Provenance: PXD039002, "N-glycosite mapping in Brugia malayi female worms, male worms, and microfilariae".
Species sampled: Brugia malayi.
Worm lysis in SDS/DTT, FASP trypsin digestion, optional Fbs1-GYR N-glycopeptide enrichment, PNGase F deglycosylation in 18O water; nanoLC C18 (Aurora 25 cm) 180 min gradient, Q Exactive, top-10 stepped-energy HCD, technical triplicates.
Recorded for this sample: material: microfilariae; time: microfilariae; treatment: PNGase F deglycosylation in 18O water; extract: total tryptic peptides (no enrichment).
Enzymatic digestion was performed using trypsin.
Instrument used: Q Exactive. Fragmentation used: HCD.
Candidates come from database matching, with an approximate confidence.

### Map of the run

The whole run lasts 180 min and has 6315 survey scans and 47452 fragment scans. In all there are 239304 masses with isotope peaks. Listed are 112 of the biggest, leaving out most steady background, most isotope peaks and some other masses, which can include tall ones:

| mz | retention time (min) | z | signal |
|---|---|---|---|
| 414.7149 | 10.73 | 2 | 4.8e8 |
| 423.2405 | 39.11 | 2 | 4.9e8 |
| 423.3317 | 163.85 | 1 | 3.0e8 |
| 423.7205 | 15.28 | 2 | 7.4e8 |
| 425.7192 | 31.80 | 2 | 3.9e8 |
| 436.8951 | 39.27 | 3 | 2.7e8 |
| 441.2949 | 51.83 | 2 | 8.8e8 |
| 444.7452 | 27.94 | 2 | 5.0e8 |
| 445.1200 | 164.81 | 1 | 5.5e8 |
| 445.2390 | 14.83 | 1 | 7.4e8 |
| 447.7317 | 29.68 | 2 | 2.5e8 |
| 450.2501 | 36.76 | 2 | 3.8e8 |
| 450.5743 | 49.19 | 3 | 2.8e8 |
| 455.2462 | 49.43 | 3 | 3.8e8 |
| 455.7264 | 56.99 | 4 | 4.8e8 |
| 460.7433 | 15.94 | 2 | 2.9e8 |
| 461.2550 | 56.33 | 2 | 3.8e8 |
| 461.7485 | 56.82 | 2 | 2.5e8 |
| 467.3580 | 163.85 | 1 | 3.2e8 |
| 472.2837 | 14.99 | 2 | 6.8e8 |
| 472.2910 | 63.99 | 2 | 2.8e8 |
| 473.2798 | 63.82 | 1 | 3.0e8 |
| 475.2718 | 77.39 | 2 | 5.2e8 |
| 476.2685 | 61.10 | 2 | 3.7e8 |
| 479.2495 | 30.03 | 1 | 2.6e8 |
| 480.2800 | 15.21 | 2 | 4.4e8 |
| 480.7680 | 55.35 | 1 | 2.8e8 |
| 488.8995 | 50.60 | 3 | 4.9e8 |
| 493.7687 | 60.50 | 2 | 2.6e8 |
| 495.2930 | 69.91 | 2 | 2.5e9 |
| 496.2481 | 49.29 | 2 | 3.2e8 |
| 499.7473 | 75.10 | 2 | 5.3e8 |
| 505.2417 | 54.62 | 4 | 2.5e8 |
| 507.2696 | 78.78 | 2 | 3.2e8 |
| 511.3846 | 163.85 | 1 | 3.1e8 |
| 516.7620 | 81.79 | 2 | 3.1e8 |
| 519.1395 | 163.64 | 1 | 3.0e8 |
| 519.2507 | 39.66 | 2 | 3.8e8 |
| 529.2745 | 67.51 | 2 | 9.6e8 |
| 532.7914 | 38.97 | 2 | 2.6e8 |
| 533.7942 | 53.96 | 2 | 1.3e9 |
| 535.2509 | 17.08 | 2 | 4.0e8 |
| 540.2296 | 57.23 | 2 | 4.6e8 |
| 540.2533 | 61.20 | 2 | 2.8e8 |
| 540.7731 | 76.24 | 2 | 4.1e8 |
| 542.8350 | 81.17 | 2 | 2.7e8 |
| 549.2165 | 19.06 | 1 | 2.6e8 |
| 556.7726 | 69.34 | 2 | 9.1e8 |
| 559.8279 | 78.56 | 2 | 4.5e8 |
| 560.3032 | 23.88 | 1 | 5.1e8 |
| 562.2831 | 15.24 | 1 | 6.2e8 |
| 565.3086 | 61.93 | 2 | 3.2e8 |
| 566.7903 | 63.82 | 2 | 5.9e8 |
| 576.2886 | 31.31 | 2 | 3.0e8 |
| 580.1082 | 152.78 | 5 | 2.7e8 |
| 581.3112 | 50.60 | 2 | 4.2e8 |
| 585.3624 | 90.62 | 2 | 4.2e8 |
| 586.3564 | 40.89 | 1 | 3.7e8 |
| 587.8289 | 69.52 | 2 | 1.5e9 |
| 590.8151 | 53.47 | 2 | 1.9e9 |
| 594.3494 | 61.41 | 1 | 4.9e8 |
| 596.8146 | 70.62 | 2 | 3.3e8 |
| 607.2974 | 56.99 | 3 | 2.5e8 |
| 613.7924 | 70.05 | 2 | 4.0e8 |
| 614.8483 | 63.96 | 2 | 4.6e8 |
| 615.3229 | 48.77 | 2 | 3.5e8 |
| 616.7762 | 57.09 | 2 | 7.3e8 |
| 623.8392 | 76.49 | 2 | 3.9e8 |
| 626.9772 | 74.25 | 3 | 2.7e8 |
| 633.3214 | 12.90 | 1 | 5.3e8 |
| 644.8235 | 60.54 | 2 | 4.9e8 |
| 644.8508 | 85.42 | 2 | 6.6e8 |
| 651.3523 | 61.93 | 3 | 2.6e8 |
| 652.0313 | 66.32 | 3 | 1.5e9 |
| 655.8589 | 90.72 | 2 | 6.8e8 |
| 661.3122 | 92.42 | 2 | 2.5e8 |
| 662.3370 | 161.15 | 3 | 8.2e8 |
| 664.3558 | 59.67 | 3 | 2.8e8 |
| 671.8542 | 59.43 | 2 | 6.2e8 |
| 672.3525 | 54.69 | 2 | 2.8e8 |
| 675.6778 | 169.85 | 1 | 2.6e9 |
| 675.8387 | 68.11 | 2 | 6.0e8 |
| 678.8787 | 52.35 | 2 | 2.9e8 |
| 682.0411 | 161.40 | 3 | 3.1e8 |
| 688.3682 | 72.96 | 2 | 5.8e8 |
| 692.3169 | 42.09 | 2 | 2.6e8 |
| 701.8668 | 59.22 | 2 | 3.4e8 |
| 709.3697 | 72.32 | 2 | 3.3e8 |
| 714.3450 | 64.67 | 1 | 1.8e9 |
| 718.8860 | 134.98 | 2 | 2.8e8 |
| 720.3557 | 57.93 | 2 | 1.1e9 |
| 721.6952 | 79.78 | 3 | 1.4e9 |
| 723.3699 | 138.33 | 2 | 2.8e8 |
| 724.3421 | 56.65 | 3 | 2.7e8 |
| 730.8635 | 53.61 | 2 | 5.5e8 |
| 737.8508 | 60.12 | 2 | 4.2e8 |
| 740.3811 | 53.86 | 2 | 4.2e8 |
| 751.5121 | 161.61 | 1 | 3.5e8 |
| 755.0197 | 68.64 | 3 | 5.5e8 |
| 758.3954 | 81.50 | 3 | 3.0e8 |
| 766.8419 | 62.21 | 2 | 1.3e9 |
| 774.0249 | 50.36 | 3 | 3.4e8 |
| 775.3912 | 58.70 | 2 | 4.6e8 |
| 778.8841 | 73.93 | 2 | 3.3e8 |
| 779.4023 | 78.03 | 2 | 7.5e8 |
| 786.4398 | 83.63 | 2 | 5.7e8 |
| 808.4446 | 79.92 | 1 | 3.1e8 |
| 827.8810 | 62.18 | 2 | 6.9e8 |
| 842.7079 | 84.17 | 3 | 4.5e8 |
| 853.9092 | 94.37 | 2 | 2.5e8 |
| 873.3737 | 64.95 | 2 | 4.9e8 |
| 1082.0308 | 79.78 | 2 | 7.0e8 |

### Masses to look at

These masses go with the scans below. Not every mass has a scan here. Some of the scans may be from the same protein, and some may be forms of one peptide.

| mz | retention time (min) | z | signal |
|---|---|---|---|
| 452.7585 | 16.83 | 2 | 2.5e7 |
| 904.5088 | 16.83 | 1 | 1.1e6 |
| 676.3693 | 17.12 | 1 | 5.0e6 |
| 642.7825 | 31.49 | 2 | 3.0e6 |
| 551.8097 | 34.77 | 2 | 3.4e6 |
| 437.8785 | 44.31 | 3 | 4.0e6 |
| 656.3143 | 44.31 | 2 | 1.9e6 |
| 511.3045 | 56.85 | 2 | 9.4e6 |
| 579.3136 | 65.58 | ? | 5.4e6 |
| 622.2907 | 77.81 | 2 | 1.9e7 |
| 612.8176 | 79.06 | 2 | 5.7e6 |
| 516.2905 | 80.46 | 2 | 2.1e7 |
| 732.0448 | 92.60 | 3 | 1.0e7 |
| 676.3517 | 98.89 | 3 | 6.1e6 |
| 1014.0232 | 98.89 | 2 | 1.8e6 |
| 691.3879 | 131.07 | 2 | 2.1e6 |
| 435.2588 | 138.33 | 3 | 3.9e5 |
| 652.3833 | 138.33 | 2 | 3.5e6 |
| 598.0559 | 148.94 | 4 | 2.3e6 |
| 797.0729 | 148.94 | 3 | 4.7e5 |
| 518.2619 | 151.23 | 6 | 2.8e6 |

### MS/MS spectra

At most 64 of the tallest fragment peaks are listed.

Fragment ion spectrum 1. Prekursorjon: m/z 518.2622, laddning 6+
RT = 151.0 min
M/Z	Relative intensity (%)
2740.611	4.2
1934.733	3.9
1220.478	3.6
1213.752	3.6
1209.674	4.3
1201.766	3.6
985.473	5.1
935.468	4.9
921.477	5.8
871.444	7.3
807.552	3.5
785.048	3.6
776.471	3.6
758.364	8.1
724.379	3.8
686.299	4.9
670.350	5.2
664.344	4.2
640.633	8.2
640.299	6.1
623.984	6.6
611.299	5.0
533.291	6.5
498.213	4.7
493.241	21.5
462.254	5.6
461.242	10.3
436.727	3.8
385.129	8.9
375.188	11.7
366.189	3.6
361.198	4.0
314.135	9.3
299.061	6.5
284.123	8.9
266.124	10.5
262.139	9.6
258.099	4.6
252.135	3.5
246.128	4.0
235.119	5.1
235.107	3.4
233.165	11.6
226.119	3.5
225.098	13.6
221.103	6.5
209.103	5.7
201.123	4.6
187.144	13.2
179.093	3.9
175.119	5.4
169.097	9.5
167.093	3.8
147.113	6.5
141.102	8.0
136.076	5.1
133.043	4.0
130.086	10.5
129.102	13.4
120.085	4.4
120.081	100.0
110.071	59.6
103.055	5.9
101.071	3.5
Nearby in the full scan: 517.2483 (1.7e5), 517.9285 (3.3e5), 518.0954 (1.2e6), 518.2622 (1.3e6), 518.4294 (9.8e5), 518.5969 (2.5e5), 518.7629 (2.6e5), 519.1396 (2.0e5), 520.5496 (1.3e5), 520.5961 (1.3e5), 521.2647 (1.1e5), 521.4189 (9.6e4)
Peaks accounted for: no assignments
Matches: no confident match

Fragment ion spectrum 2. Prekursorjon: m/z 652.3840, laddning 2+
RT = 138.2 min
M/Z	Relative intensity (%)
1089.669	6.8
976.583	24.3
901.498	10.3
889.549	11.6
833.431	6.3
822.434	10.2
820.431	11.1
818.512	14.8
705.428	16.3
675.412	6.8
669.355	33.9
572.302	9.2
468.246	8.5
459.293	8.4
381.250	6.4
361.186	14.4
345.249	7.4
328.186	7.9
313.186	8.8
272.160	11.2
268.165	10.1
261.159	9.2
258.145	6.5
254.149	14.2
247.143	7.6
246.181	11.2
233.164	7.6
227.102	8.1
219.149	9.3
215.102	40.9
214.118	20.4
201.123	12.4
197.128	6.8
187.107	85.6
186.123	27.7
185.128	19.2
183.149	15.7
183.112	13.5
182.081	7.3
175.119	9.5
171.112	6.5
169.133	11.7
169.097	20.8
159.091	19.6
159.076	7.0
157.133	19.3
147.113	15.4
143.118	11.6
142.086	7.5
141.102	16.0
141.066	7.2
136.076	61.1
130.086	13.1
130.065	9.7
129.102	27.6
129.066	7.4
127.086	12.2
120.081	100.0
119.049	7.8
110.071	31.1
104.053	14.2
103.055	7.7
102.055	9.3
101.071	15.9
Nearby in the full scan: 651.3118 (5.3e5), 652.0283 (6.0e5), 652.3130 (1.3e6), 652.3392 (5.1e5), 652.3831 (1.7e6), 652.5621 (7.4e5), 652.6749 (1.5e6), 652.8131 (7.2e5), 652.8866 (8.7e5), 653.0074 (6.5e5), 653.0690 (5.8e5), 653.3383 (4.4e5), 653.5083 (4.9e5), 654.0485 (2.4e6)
Peaks accounted for: y1 +K 147.11; y2 +V 246.18; y3 +V 345.25; y4 +N 459.29; y6 +FV 705.43; y7 +I 818.51; y8 +A 889.55; y9 +S 976.58; y10 +L 1089.67; b2 +DV 215.10; b3 +L 328.19; y1-H2O 129.10; y1-NH3 130.09; b5-H2O 468.25; a2 187.11; internal-LSA-H2O 254.15; internal-LSA 272.16; internal-VNV 313.19; internal-FVN 361.19; F immonium 120.08
Matches: {"DVLSAIFVNVVK": 0.99}

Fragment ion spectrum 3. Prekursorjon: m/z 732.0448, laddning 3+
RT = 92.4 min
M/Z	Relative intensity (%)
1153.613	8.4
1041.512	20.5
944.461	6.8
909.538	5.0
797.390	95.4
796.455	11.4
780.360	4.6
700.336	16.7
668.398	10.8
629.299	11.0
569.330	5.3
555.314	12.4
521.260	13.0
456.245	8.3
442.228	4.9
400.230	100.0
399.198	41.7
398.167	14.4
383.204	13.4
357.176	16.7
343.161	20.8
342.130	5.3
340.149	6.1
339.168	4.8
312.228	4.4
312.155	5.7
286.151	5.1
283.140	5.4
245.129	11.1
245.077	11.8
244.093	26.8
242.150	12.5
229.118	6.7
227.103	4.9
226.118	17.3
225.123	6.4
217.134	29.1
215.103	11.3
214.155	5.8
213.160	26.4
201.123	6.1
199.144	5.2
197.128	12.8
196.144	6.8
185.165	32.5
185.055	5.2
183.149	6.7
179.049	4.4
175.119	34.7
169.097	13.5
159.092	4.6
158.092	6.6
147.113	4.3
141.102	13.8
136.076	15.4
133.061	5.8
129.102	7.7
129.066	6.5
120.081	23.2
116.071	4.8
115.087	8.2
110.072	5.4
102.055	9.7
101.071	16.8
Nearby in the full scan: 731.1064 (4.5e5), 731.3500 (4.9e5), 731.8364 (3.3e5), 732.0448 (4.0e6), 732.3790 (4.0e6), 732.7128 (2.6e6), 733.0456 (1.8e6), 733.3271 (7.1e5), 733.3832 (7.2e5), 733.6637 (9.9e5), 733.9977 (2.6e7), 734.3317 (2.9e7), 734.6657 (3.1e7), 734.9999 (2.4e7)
Peaks accounted for: y1 +R 175.12; y3 +PQ 400.23; y5 +ND 629.30; y6 +A 700.34; y7 +P 797.39; y7++ 399.20; y8 +F 944.46; y9 +P 1041.51; y9++ 521.26; b2 +IV 213.16; b3 +V 312.23; b5 +DQ 555.31; b6 +I 668.40; b7 +Q 796.46; b8 +I 909.54; b10 +DE 1153.61; y1-NH3 158.09; y2-NH3 286.15; y3-NH3 383.20; y7-NH3 780.36; a2 185.17; internal-PA-CO 141.10; internal-PA 169.10; internal-VV 199.14; internal-ID-CO 201.12; internal-QI-CO 214.16; internal-VD 215.10; internal-PF-CO 217.13; internal-PQ 226.12; internal-EP 227.10; internal-ID 229.12; internal-QI 242.15; internal-DQ 244.09; internal-DE 245.08; internal-PF 245.13; internal-PAN 283.14; internal-DEP 342.13; internal-VDQ 343.16; internal-DQI 357.18; internal-PAND 398.17; internal-VVDQ 442.23; internal-VDQI 456.25; Q immonium 101.07; E immonium 102.06; F immonium 120.08
Matches: {"IVVDQIQIDEPFPANDPQR": 0.99}

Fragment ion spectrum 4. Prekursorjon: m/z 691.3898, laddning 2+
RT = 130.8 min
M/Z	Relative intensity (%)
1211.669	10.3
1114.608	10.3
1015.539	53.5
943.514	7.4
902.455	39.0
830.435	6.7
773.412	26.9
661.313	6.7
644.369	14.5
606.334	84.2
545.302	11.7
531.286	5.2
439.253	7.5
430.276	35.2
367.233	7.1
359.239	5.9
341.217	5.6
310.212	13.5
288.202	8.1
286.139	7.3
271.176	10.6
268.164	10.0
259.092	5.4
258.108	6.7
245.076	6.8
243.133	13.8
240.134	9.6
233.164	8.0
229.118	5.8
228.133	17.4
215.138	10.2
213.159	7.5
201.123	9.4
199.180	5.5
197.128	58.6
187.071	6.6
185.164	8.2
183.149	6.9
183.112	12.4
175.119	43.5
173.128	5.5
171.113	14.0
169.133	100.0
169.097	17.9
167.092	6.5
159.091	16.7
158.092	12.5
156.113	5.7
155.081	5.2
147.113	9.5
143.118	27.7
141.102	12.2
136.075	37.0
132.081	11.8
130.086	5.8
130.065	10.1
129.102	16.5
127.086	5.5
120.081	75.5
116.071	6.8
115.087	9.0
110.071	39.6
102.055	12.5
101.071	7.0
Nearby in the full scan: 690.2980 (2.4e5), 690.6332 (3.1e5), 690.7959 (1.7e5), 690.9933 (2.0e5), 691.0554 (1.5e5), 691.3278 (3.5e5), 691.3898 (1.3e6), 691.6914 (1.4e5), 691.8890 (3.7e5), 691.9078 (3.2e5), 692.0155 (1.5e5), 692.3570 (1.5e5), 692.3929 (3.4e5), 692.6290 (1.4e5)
Peaks accounted for: y1 +R 175.12; y2 +L 288.20; y3 +A 359.24; y4 +A 430.28; y5 +D 545.30; y6 +V 644.37; y7 +E 773.41; y8 +E 902.46; y9 +L 1015.54; y10 +V 1114.61; y11 +P 1211.67; y11++ 606.33; b2 +GI 171.11; b3 +P 268.16; b4 +V 367.23; y1-NH3 158.09; y2-NH3 271.18; a2 143.12; internal-DAA 258.11; internal-VDA 286.14; internal-IPV 310.21; internal-PVLE 439.25; E immonium 102.06
Matches: {"GIPVLEEVDAALR": 0.99}

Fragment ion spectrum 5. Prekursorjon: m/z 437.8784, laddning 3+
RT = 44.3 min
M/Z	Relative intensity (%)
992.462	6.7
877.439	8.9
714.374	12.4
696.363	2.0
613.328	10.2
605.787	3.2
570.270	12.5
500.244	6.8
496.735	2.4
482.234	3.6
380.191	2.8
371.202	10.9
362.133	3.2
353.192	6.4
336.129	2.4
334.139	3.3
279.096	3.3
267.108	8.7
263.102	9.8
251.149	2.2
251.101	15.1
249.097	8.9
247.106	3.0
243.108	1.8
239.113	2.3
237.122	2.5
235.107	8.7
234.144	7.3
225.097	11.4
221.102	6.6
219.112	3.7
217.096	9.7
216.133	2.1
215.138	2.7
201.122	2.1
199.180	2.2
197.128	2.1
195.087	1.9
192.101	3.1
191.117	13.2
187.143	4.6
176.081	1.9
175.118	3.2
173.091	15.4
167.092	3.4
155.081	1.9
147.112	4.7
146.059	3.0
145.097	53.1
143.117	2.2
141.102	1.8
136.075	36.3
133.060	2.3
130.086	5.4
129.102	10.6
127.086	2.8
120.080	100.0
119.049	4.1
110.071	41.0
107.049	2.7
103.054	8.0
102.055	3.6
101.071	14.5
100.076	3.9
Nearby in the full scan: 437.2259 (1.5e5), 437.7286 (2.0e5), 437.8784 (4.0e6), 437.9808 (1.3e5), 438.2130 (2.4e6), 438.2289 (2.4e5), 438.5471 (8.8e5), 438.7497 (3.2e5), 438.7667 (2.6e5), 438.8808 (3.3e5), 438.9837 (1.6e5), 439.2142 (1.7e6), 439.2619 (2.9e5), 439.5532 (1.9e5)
Peaks accounted for: y1 +K 147.11; y2 +S 234.14; y3 +H 371.20; y4 +E 500.24; y5 +L 613.33; y6 +T 714.37; y7 +Y 877.44; y8 +D 992.46; y8++ 496.74; y9++ +F 570.27; y10++ +A 605.79; b2 +TA 173.09; y1-H2O 129.10; y1-NH3 130.09; y2-H2O 216.13; y3-H2O 353.19; y4-H2O 482.23; y6-H2O 696.36; b2-H2O 155.08; a2 145.10; internal-TL-CO 187.14; internal-AF-CO 191.12; internal-TL-H2O 197.13; internal-TL 215.14; internal-AF 219.11; internal-HS 225.10; internal-FD-CO 235.11; internal-EH-CO 239.11; internal-EH-H2O 249.10; internal-DY-CO 251.10; internal-FD 263.10; internal-EH 267.11; internal-DY 279.10; internal-AFD 334.14; internal-LEH 380.19; E immonium 102.06; H immonium 110.07; F immonium 120.08; Y immonium 136.08
Matches: {"TAFDYTLEHSK": 0.99}

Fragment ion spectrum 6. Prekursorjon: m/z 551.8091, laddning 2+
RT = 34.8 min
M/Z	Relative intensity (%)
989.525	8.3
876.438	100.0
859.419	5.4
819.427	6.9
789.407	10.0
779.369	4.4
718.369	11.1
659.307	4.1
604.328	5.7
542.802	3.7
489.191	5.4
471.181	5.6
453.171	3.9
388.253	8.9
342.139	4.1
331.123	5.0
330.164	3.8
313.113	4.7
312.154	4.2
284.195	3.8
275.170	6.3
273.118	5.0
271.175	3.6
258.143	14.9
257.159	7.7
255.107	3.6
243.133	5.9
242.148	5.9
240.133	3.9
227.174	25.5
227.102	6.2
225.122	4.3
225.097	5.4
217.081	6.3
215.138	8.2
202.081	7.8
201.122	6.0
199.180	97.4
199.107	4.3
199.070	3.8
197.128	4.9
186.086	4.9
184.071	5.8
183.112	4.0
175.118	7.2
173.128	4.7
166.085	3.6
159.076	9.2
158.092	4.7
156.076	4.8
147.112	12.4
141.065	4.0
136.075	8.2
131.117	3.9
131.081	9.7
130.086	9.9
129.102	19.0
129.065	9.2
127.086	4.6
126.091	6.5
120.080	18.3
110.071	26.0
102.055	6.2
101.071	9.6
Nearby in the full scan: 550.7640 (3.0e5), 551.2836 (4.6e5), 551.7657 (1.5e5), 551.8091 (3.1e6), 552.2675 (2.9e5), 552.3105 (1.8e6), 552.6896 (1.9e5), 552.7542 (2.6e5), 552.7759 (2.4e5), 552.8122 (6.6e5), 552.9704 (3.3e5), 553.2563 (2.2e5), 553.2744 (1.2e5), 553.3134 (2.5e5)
Peaks accounted for: y1 +K 147.11; y2 +Q 275.17; y3 +L 388.25; y5 +SE 604.33; y6 +N 718.37; y7 +A 789.41; y8 +S 876.44; y9 +I 989.53; b2 +II 227.17; y1-H2O 129.10; y1-NH3 130.09; y2-H2O 257.16; y2-NH3 258.14; y8-NH3 859.42; a2 199.18; precursor-H2O++ 542.80; internal-SA-CO 131.08; internal-SA-H2O 141.07; internal-AN-CO 158.09; internal-SA 159.08; internal-IS-CO 173.13; internal-IS-H2O 183.11; internal-NS-H2O 184.07; internal-AN 186.09; internal-SE-H2O 199.07; internal-IS 201.12; internal-NS 202.08; internal-EL-CO 215.14; internal-SE 217.08; internal-EL-H2O 225.12; internal-LQ 242.15; internal-EL 243.13; internal-SAN-H2O 255.11; internal-SAN 273.12; internal-SEL-H2O 312.15; internal-NSE-H2O 313.11; internal-SEL 330.16; internal-NSE 331.12; Q immonium 101.07; E immonium 102.06
Matches: {"IISANSELQK": 0.99}

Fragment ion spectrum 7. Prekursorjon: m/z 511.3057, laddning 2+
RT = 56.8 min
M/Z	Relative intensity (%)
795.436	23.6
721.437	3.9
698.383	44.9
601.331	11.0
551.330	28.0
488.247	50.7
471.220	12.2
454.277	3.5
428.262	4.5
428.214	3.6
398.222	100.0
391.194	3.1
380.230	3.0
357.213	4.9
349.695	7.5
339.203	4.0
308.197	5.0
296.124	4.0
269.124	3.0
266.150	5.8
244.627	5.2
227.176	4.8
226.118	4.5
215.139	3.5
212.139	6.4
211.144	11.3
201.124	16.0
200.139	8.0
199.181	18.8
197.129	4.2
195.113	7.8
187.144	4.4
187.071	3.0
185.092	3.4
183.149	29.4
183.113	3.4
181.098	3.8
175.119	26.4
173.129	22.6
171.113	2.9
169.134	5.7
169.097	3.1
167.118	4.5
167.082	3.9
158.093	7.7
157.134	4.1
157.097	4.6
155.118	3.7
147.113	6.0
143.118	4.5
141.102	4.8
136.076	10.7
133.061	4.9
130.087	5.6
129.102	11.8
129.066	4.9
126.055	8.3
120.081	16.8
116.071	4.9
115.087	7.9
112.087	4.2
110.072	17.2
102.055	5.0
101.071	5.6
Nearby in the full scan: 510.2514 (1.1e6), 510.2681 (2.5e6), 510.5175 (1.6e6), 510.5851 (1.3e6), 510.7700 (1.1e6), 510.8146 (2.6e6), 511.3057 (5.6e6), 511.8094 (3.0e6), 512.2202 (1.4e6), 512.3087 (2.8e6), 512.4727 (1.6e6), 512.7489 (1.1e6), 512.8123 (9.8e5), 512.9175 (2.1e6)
Peaks accounted for: y1 +R 175.12; y3 +SE 391.19; y4 +P 488.25; y4++ 244.63; y5 +L 601.33; y6 +P 698.38; y6++ 349.70; y7 +P 795.44; y7++ 398.22; b2 +LI 227.18; y1-NH3 158.09; y4-NH3 471.22; a2 199.18; internal-PS-CO 157.10; internal-PS-H2O 167.08; internal-PP-CO 167.12; internal-IP-CO 183.15; internal-PS 185.09; internal-PP 195.11; internal-IP 211.14; internal-IPP 308.20; E immonium 102.06; R-NH3 immonium 112.09
Matches: {"LIPPLPSER": 0.99}

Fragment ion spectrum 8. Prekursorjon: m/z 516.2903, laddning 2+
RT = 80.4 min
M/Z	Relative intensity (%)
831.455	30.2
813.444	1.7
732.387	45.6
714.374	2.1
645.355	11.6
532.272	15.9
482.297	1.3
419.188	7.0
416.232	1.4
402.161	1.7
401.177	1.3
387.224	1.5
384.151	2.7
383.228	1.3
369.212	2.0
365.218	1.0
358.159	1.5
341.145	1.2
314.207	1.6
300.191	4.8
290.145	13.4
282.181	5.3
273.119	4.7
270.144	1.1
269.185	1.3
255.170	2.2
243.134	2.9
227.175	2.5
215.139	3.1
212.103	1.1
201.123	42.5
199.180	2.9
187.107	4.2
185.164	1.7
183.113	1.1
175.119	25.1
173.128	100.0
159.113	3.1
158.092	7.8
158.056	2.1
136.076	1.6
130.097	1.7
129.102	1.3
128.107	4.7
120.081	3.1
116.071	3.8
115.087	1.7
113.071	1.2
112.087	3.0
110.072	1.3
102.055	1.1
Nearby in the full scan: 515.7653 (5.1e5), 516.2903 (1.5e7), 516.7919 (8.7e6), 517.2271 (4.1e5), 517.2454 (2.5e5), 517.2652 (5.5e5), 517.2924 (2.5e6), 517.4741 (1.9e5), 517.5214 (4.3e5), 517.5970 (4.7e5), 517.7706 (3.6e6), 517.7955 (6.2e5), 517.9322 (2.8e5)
Peaks accounted for: y1 +R 175.12; y2 +D 290.15; y3 +E 419.19; y4 +L 532.27; y5 +L 645.36; y6 +S 732.39; y7 +V 831.46; y7++ 416.23; b2 +SL 201.12; b3 +V 300.19; b4 +S 387.22; y1-NH3 158.09; y2-NH3 273.12; y3-H2O 401.18; y3-NH3 402.16; y6-H2O 714.37; y7-H2O 813.44; b2-H2O 183.11; b3-H2O 282.18; b4-H2O 369.21; b5-H2O 482.30; a2 173.13; internal-VS-CO 159.11; internal-VS 187.11; internal-LL-CO 199.18; internal-LE-CO 215.14; internal-LL 227.18; internal-LE 243.13; internal-SLL 314.21; internal-LED 358.16; E immonium 102.06; R-NH3 immonium 112.09
Matches: {"SLVSLLEDR": 0.99}

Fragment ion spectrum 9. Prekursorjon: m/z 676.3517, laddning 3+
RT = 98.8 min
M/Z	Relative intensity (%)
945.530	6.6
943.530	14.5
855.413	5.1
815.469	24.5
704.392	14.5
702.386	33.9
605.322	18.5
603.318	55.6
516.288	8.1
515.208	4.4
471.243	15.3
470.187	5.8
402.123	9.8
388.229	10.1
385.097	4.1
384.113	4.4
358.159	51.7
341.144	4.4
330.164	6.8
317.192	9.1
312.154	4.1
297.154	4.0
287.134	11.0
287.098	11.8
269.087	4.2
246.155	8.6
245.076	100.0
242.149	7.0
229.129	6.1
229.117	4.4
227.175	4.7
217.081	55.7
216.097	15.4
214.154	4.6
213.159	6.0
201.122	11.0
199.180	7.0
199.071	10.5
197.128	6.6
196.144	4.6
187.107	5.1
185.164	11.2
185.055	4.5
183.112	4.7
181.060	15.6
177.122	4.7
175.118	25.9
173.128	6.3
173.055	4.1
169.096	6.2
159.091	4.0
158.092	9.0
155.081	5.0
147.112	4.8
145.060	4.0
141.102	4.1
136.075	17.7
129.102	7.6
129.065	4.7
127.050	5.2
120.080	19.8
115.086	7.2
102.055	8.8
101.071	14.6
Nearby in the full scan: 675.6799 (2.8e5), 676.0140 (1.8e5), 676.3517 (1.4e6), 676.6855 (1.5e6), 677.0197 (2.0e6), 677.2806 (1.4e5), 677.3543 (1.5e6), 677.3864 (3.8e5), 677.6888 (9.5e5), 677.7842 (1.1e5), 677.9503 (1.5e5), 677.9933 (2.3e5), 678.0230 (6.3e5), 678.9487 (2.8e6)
Peaks accounted for: y1 +R 175.12; y2 +A 246.16; y3 +A 317.19; y4 +A 388.23; y5 +Q 516.29; y6 +S 603.32; y7 +V 702.39; y8 +L 815.47; y9 +Q 943.53; b2 +DE 245.08; b3 +L 358.16; b4 +I 471.24; y1-NH3 158.09; y2-NH3 229.13; a2 217.08; a3 330.16; internal-DG-CO 145.06; internal-VS-H2O 169.10; internal-DG 173.06; internal-IV-CO 185.16; internal-VS 187.11; internal-LI-CO 199.18; internal-DL-CO 201.12; internal-IV 213.16; internal-LQ-CO 214.15; internal-SQ 216.10; internal-LI 227.18; internal-DL 229.12; internal-LQ 242.15; internal-DGN 287.10; internal-SQA 287.13; internal-DGND 402.12; Q immonium 101.07; E immonium 102.06
Matches: {"DELIVDGNDLQLVSQAAAR": 0.99}

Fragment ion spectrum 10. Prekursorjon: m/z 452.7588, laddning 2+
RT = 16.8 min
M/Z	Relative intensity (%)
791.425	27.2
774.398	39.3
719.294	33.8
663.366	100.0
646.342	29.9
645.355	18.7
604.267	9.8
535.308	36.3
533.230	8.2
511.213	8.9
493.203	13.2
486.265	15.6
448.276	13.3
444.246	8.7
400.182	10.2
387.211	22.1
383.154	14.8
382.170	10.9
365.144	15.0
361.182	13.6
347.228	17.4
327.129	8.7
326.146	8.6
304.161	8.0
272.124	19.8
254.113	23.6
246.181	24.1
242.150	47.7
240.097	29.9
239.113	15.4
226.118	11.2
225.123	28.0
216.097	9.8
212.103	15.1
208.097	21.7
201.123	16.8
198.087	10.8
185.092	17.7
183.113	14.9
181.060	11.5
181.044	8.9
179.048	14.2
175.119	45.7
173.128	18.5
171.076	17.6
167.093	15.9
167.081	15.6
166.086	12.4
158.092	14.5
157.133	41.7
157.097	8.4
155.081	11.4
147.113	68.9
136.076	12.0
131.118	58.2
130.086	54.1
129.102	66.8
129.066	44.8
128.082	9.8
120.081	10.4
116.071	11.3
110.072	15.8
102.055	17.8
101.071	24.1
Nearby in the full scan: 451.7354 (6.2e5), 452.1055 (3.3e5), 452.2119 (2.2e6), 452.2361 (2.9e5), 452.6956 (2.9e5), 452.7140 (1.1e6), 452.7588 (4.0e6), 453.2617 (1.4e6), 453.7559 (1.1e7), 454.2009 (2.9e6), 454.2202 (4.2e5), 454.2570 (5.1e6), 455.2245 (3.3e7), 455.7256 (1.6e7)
Peaks accounted for: y1 +K 147.11; y2 +V 246.18; y3 +T 347.23; y4 +T 448.28; y5 +S 535.31; y6 +Q 663.37; y7 +Q 791.43; b2 +IQ 242.15; y1-H2O 129.10; y1-NH3 130.09; y6-H2O 645.36; y6-NH3 646.34; y7-NH3 774.40; y7-H2O++ 387.21; b2-NH3 225.12; precursor-NH3++ 444.25; Q immonium 101.07
Matches: {"IQQSTTVK": 0.99}

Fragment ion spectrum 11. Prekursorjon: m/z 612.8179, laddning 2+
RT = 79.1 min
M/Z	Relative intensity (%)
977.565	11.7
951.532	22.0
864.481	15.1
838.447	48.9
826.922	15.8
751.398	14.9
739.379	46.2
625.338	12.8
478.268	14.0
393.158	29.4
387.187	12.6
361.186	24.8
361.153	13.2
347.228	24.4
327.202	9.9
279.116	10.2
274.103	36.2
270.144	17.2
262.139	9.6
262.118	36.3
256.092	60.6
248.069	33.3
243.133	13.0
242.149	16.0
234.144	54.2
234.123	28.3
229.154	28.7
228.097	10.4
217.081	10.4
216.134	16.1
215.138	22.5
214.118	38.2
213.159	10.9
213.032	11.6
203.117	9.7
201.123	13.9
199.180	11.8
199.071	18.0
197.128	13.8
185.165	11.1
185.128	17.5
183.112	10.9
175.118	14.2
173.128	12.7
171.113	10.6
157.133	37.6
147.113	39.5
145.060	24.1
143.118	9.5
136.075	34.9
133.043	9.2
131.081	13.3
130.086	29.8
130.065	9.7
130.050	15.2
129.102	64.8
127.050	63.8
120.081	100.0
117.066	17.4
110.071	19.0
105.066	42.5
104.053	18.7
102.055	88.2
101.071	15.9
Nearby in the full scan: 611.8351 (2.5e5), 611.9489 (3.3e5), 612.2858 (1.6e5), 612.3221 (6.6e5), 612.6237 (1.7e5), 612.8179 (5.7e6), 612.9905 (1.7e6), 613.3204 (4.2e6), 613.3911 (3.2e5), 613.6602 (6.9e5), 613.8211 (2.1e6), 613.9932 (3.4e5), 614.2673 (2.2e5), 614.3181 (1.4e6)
Peaks accounted for: y1 +K 147.11; y2 +S 234.14; y3 +I 347.23; y4 +M 478.27; y5 +F 625.34; y6 +N 739.38; y7 +V 838.45; y8 +L 951.53; b2 +GS 145.06; b3 +E 274.10; b4 +L 387.19; y1-H2O 129.10; y1-NH3 130.09; y2-H2O 216.13; y6-H2O++ 361.19; b2-H2O 127.05; b3-H2O 256.09; a2 117.07; internal-IS-CO 173.13; internal-IS-H2O 183.11; internal-LV-CO 185.17; internal-SE-H2O 199.07; internal-IS 201.12; internal-LV 213.16; internal-VN 214.12; internal-EL-CO 215.14; internal-SE 217.08; internal-NF-CO 234.12; internal-EL 243.13; internal-NF 262.12; internal-FM 279.12; internal-LVN 327.20; internal-NFM 393.16; E immonium 102.06; M immonium 104.05; F immonium 120.08
Matches: {"GSELVNFMISK": 0.99}

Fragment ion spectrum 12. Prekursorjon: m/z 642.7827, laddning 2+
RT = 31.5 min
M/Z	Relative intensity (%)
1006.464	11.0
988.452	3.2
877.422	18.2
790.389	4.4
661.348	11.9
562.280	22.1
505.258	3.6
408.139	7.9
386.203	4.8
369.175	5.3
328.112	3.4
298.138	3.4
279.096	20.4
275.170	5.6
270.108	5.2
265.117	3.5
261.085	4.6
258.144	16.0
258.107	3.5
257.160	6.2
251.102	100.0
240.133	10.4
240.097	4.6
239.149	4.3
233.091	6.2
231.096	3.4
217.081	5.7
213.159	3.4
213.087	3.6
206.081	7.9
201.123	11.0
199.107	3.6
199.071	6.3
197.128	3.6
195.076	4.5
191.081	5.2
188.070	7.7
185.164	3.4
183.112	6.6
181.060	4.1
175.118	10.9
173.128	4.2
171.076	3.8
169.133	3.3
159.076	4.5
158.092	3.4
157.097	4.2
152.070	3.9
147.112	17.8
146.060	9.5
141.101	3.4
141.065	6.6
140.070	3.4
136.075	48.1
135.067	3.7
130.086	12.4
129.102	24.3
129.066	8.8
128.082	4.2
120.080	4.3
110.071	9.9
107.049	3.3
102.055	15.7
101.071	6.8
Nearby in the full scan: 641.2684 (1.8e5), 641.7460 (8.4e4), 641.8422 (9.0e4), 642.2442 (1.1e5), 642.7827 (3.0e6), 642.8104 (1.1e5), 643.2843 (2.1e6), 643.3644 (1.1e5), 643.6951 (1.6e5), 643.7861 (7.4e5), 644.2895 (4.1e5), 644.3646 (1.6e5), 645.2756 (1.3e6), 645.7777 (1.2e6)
Peaks accounted for: y1 +K 147.11; y2 +Q 275.17; y4 +TE 505.26; y5 +G 562.28; y6 +V 661.35; y7 +E 790.39; y8 +S 877.42; y9 +E 1006.46; b2 +DY 279.10; b3 +E 408.14; y1-H2O 129.10; y1-NH3 130.09; y2-H2O 257.16; y2-NH3 258.14; y3-H2O 386.20; y9-H2O 988.45; b2-H2O 261.09; a2 251.10; internal-GT-H2O 141.07; internal-VG 157.10; internal-GT 159.08; internal-ES-H2O 199.07; internal-TE-H2O 213.09; internal-ES 217.08; internal-TE 231.10; internal-EQ-H2O 240.10; internal-EQ 258.11; Q immonium 101.07; E immonium 102.06; Y immonium 136.08
Matches: {"DYESEVGTEQK": 0.99}

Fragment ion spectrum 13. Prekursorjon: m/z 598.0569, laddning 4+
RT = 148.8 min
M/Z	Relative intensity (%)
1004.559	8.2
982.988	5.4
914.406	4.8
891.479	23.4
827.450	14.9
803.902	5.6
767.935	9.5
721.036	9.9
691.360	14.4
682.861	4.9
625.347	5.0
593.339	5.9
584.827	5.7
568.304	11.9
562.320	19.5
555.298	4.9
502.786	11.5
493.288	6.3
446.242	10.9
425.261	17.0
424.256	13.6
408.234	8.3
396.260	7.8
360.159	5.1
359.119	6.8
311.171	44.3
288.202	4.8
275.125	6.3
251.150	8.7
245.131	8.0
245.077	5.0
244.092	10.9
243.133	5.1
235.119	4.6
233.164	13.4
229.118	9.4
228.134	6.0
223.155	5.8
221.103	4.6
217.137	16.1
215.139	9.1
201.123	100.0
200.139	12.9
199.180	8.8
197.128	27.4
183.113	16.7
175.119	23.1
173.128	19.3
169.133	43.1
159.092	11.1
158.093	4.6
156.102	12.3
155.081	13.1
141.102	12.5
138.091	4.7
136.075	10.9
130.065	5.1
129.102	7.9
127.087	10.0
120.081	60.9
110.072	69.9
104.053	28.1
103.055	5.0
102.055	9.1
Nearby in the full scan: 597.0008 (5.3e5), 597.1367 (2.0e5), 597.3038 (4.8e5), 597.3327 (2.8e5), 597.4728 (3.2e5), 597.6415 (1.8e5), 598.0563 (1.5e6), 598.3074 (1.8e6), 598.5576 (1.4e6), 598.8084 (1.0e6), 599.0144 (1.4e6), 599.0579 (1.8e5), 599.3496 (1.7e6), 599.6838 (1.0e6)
Peaks accounted for: y1 +R 175.12; y2 +I 288.20; y3 +H 425.26; y4 +H 562.32; y5 +E 691.36; y7 +SI 891.48; y7++ 446.24; y8 +I 1004.56; y8++ 502.79; y9++ +M 568.30; y13++ 803.90; y18+++ 721.04; b2 +DI 229.12; y1-NH3 158.09; y3-NH3 408.23; a2 201.12; internal-PV-CO 169.13; internal-PV 197.13; internal-NL-CO 200.14; internal-IE-CO 215.14; internal-LM-CO 217.14; internal-HI-CO 223.16; internal-NL 228.13; internal-IE 243.13; internal-NE 244.09; internal-ED 245.08; internal-LM 245.13; internal-HI 251.15; internal-HH 275.13; internal-PVN 311.17; internal-NED 359.12; internal-DLM 360.16; internal-IPVN 424.26; internal-PVNLM 555.30; E immonium 102.06; M immonium 104.05; H immonium 110.07
Matches: {"DIPVNLMNEDLMISIEHHIR": 0.99}

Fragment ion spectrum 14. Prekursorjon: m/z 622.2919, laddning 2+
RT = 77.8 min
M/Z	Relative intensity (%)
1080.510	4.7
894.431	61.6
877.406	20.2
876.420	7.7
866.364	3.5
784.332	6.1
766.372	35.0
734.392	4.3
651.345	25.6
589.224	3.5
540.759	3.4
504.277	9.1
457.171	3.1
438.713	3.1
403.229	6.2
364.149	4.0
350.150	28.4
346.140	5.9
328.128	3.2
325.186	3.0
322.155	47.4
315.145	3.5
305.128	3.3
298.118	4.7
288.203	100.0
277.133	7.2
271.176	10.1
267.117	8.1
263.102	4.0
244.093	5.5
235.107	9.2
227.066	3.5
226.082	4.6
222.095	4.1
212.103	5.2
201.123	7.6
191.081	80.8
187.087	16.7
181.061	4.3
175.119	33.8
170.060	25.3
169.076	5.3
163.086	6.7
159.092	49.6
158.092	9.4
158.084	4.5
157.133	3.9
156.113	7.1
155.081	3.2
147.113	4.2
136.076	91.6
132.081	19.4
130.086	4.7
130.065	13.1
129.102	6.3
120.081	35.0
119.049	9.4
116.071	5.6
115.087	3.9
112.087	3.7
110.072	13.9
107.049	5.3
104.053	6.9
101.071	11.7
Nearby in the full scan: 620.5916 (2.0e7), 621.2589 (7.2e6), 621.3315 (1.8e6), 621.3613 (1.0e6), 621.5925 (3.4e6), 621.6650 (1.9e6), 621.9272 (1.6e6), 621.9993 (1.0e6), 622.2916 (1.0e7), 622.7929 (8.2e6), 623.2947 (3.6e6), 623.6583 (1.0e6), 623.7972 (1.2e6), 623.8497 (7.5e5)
Peaks accounted for: y1 +R 175.12; y2 +L 288.20; y3 +D 403.23; y4 +T 504.28; y5 +F 651.35; y6 +D 766.37; y7 +Q 894.43; y8 +W 1080.51; y8++ 540.76; b2 +YW 350.15; y1-NH3 158.09; y2-NH3 271.18; y7-H2O 876.42; y7-NH3 877.41; y7-H2O++ 438.71; a2 322.16; internal-DF-CO 235.11; internal-QD 244.09; internal-DF 263.10; internal-WQ 315.15; internal-DFT-H2O 346.14; internal-DFT 364.15; Q immonium 101.07; R-NH3 immonium 112.09; F immonium 120.08; Y immonium 136.08; W immonium 159.09
Matches: {"YWQDFTDLR": 0.99}

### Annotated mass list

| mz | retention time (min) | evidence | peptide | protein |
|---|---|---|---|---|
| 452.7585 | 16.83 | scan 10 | IQQSTTVK | Bma-rpl-9 |
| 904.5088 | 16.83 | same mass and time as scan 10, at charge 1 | IQQSTTVK | Bma-rpl-9 |
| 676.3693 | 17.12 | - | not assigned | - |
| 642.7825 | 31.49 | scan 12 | DYESEVGTEQK | Api5-prov protein, putative (A0A0H5S7N7) |
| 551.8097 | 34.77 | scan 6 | IISANSELQK | Api5-prov protein, putative (A0A0H5S7N7) |
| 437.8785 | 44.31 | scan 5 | TAFDYTLEHSK | Api5-prov protein, putative (A0A0H5S7N7) |
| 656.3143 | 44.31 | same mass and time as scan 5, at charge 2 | TAFDYTLEHSK | Api5-prov protein, putative (A0A0H5S7N7) |
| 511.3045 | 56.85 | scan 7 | LIPPLPSER | Api5-prov protein, putative (A0A0H5S7N7) |
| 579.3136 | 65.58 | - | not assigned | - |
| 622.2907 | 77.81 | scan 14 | YWQDFTDLR | Api5-prov protein, putative (A0A0H5S7N7) |
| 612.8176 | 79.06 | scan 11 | GSELVNFMISK | Api5-prov protein, putative (A0A0H5S7N7) |
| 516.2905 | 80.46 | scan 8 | SLVSLLEDR | Api5-prov protein, putative (A0A0H5S7N7) |
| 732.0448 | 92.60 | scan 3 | IVVDQIQIDEPFPANDPQR | Api5-prov protein, putative (A0A0H5S7N7) |
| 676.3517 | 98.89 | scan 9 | DELIVDGNDLQLVSQAAAR | Bma-rpl-9 |
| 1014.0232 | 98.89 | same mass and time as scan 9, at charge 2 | DELIVDGNDLQLVSQAAAR | Bma-rpl-9 |
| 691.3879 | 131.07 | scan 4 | GIPVLEEVDAALR | Api5-prov protein, putative (A0A0H5S7N7) |
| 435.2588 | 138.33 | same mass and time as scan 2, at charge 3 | DVLSAIFVNVVK | Api5-prov protein, putative (A0A0H5S7N7) |
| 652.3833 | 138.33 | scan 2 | DVLSAIFVNVVK | Api5-prov protein, putative (A0A0H5S7N7) |
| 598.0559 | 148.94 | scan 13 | DIPVNLMNEDLMISIEHHIR | Api5-prov protein, putative (A0A0H5S7N7) |
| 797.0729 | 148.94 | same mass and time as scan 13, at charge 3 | DIPVNLMNEDLMISIEHHIR | Api5-prov protein, putative (A0A0H5S7N7) |
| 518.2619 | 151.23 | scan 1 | not assigned | - |

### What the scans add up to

- Scans 2, 3, 4, 5, 6, 7, 8, 11, 12, 13 and 14: 11 peptides of Api5-prov protein, putative (Bm10134, A0A0H5S7N7). These scans cover residues 52-60, 66-74, 133-144, 164-183, 219-237, 258-281, 313-321, 358-368, 388-397 and 454-464 of its 500 residues.
- Scans 9 and 10: 2 peptides of Large ribosomal subunit protein uL6 (Bma-rpl-9, A0A1U7F457). These scans cover residues 140-166 of its 188 residues.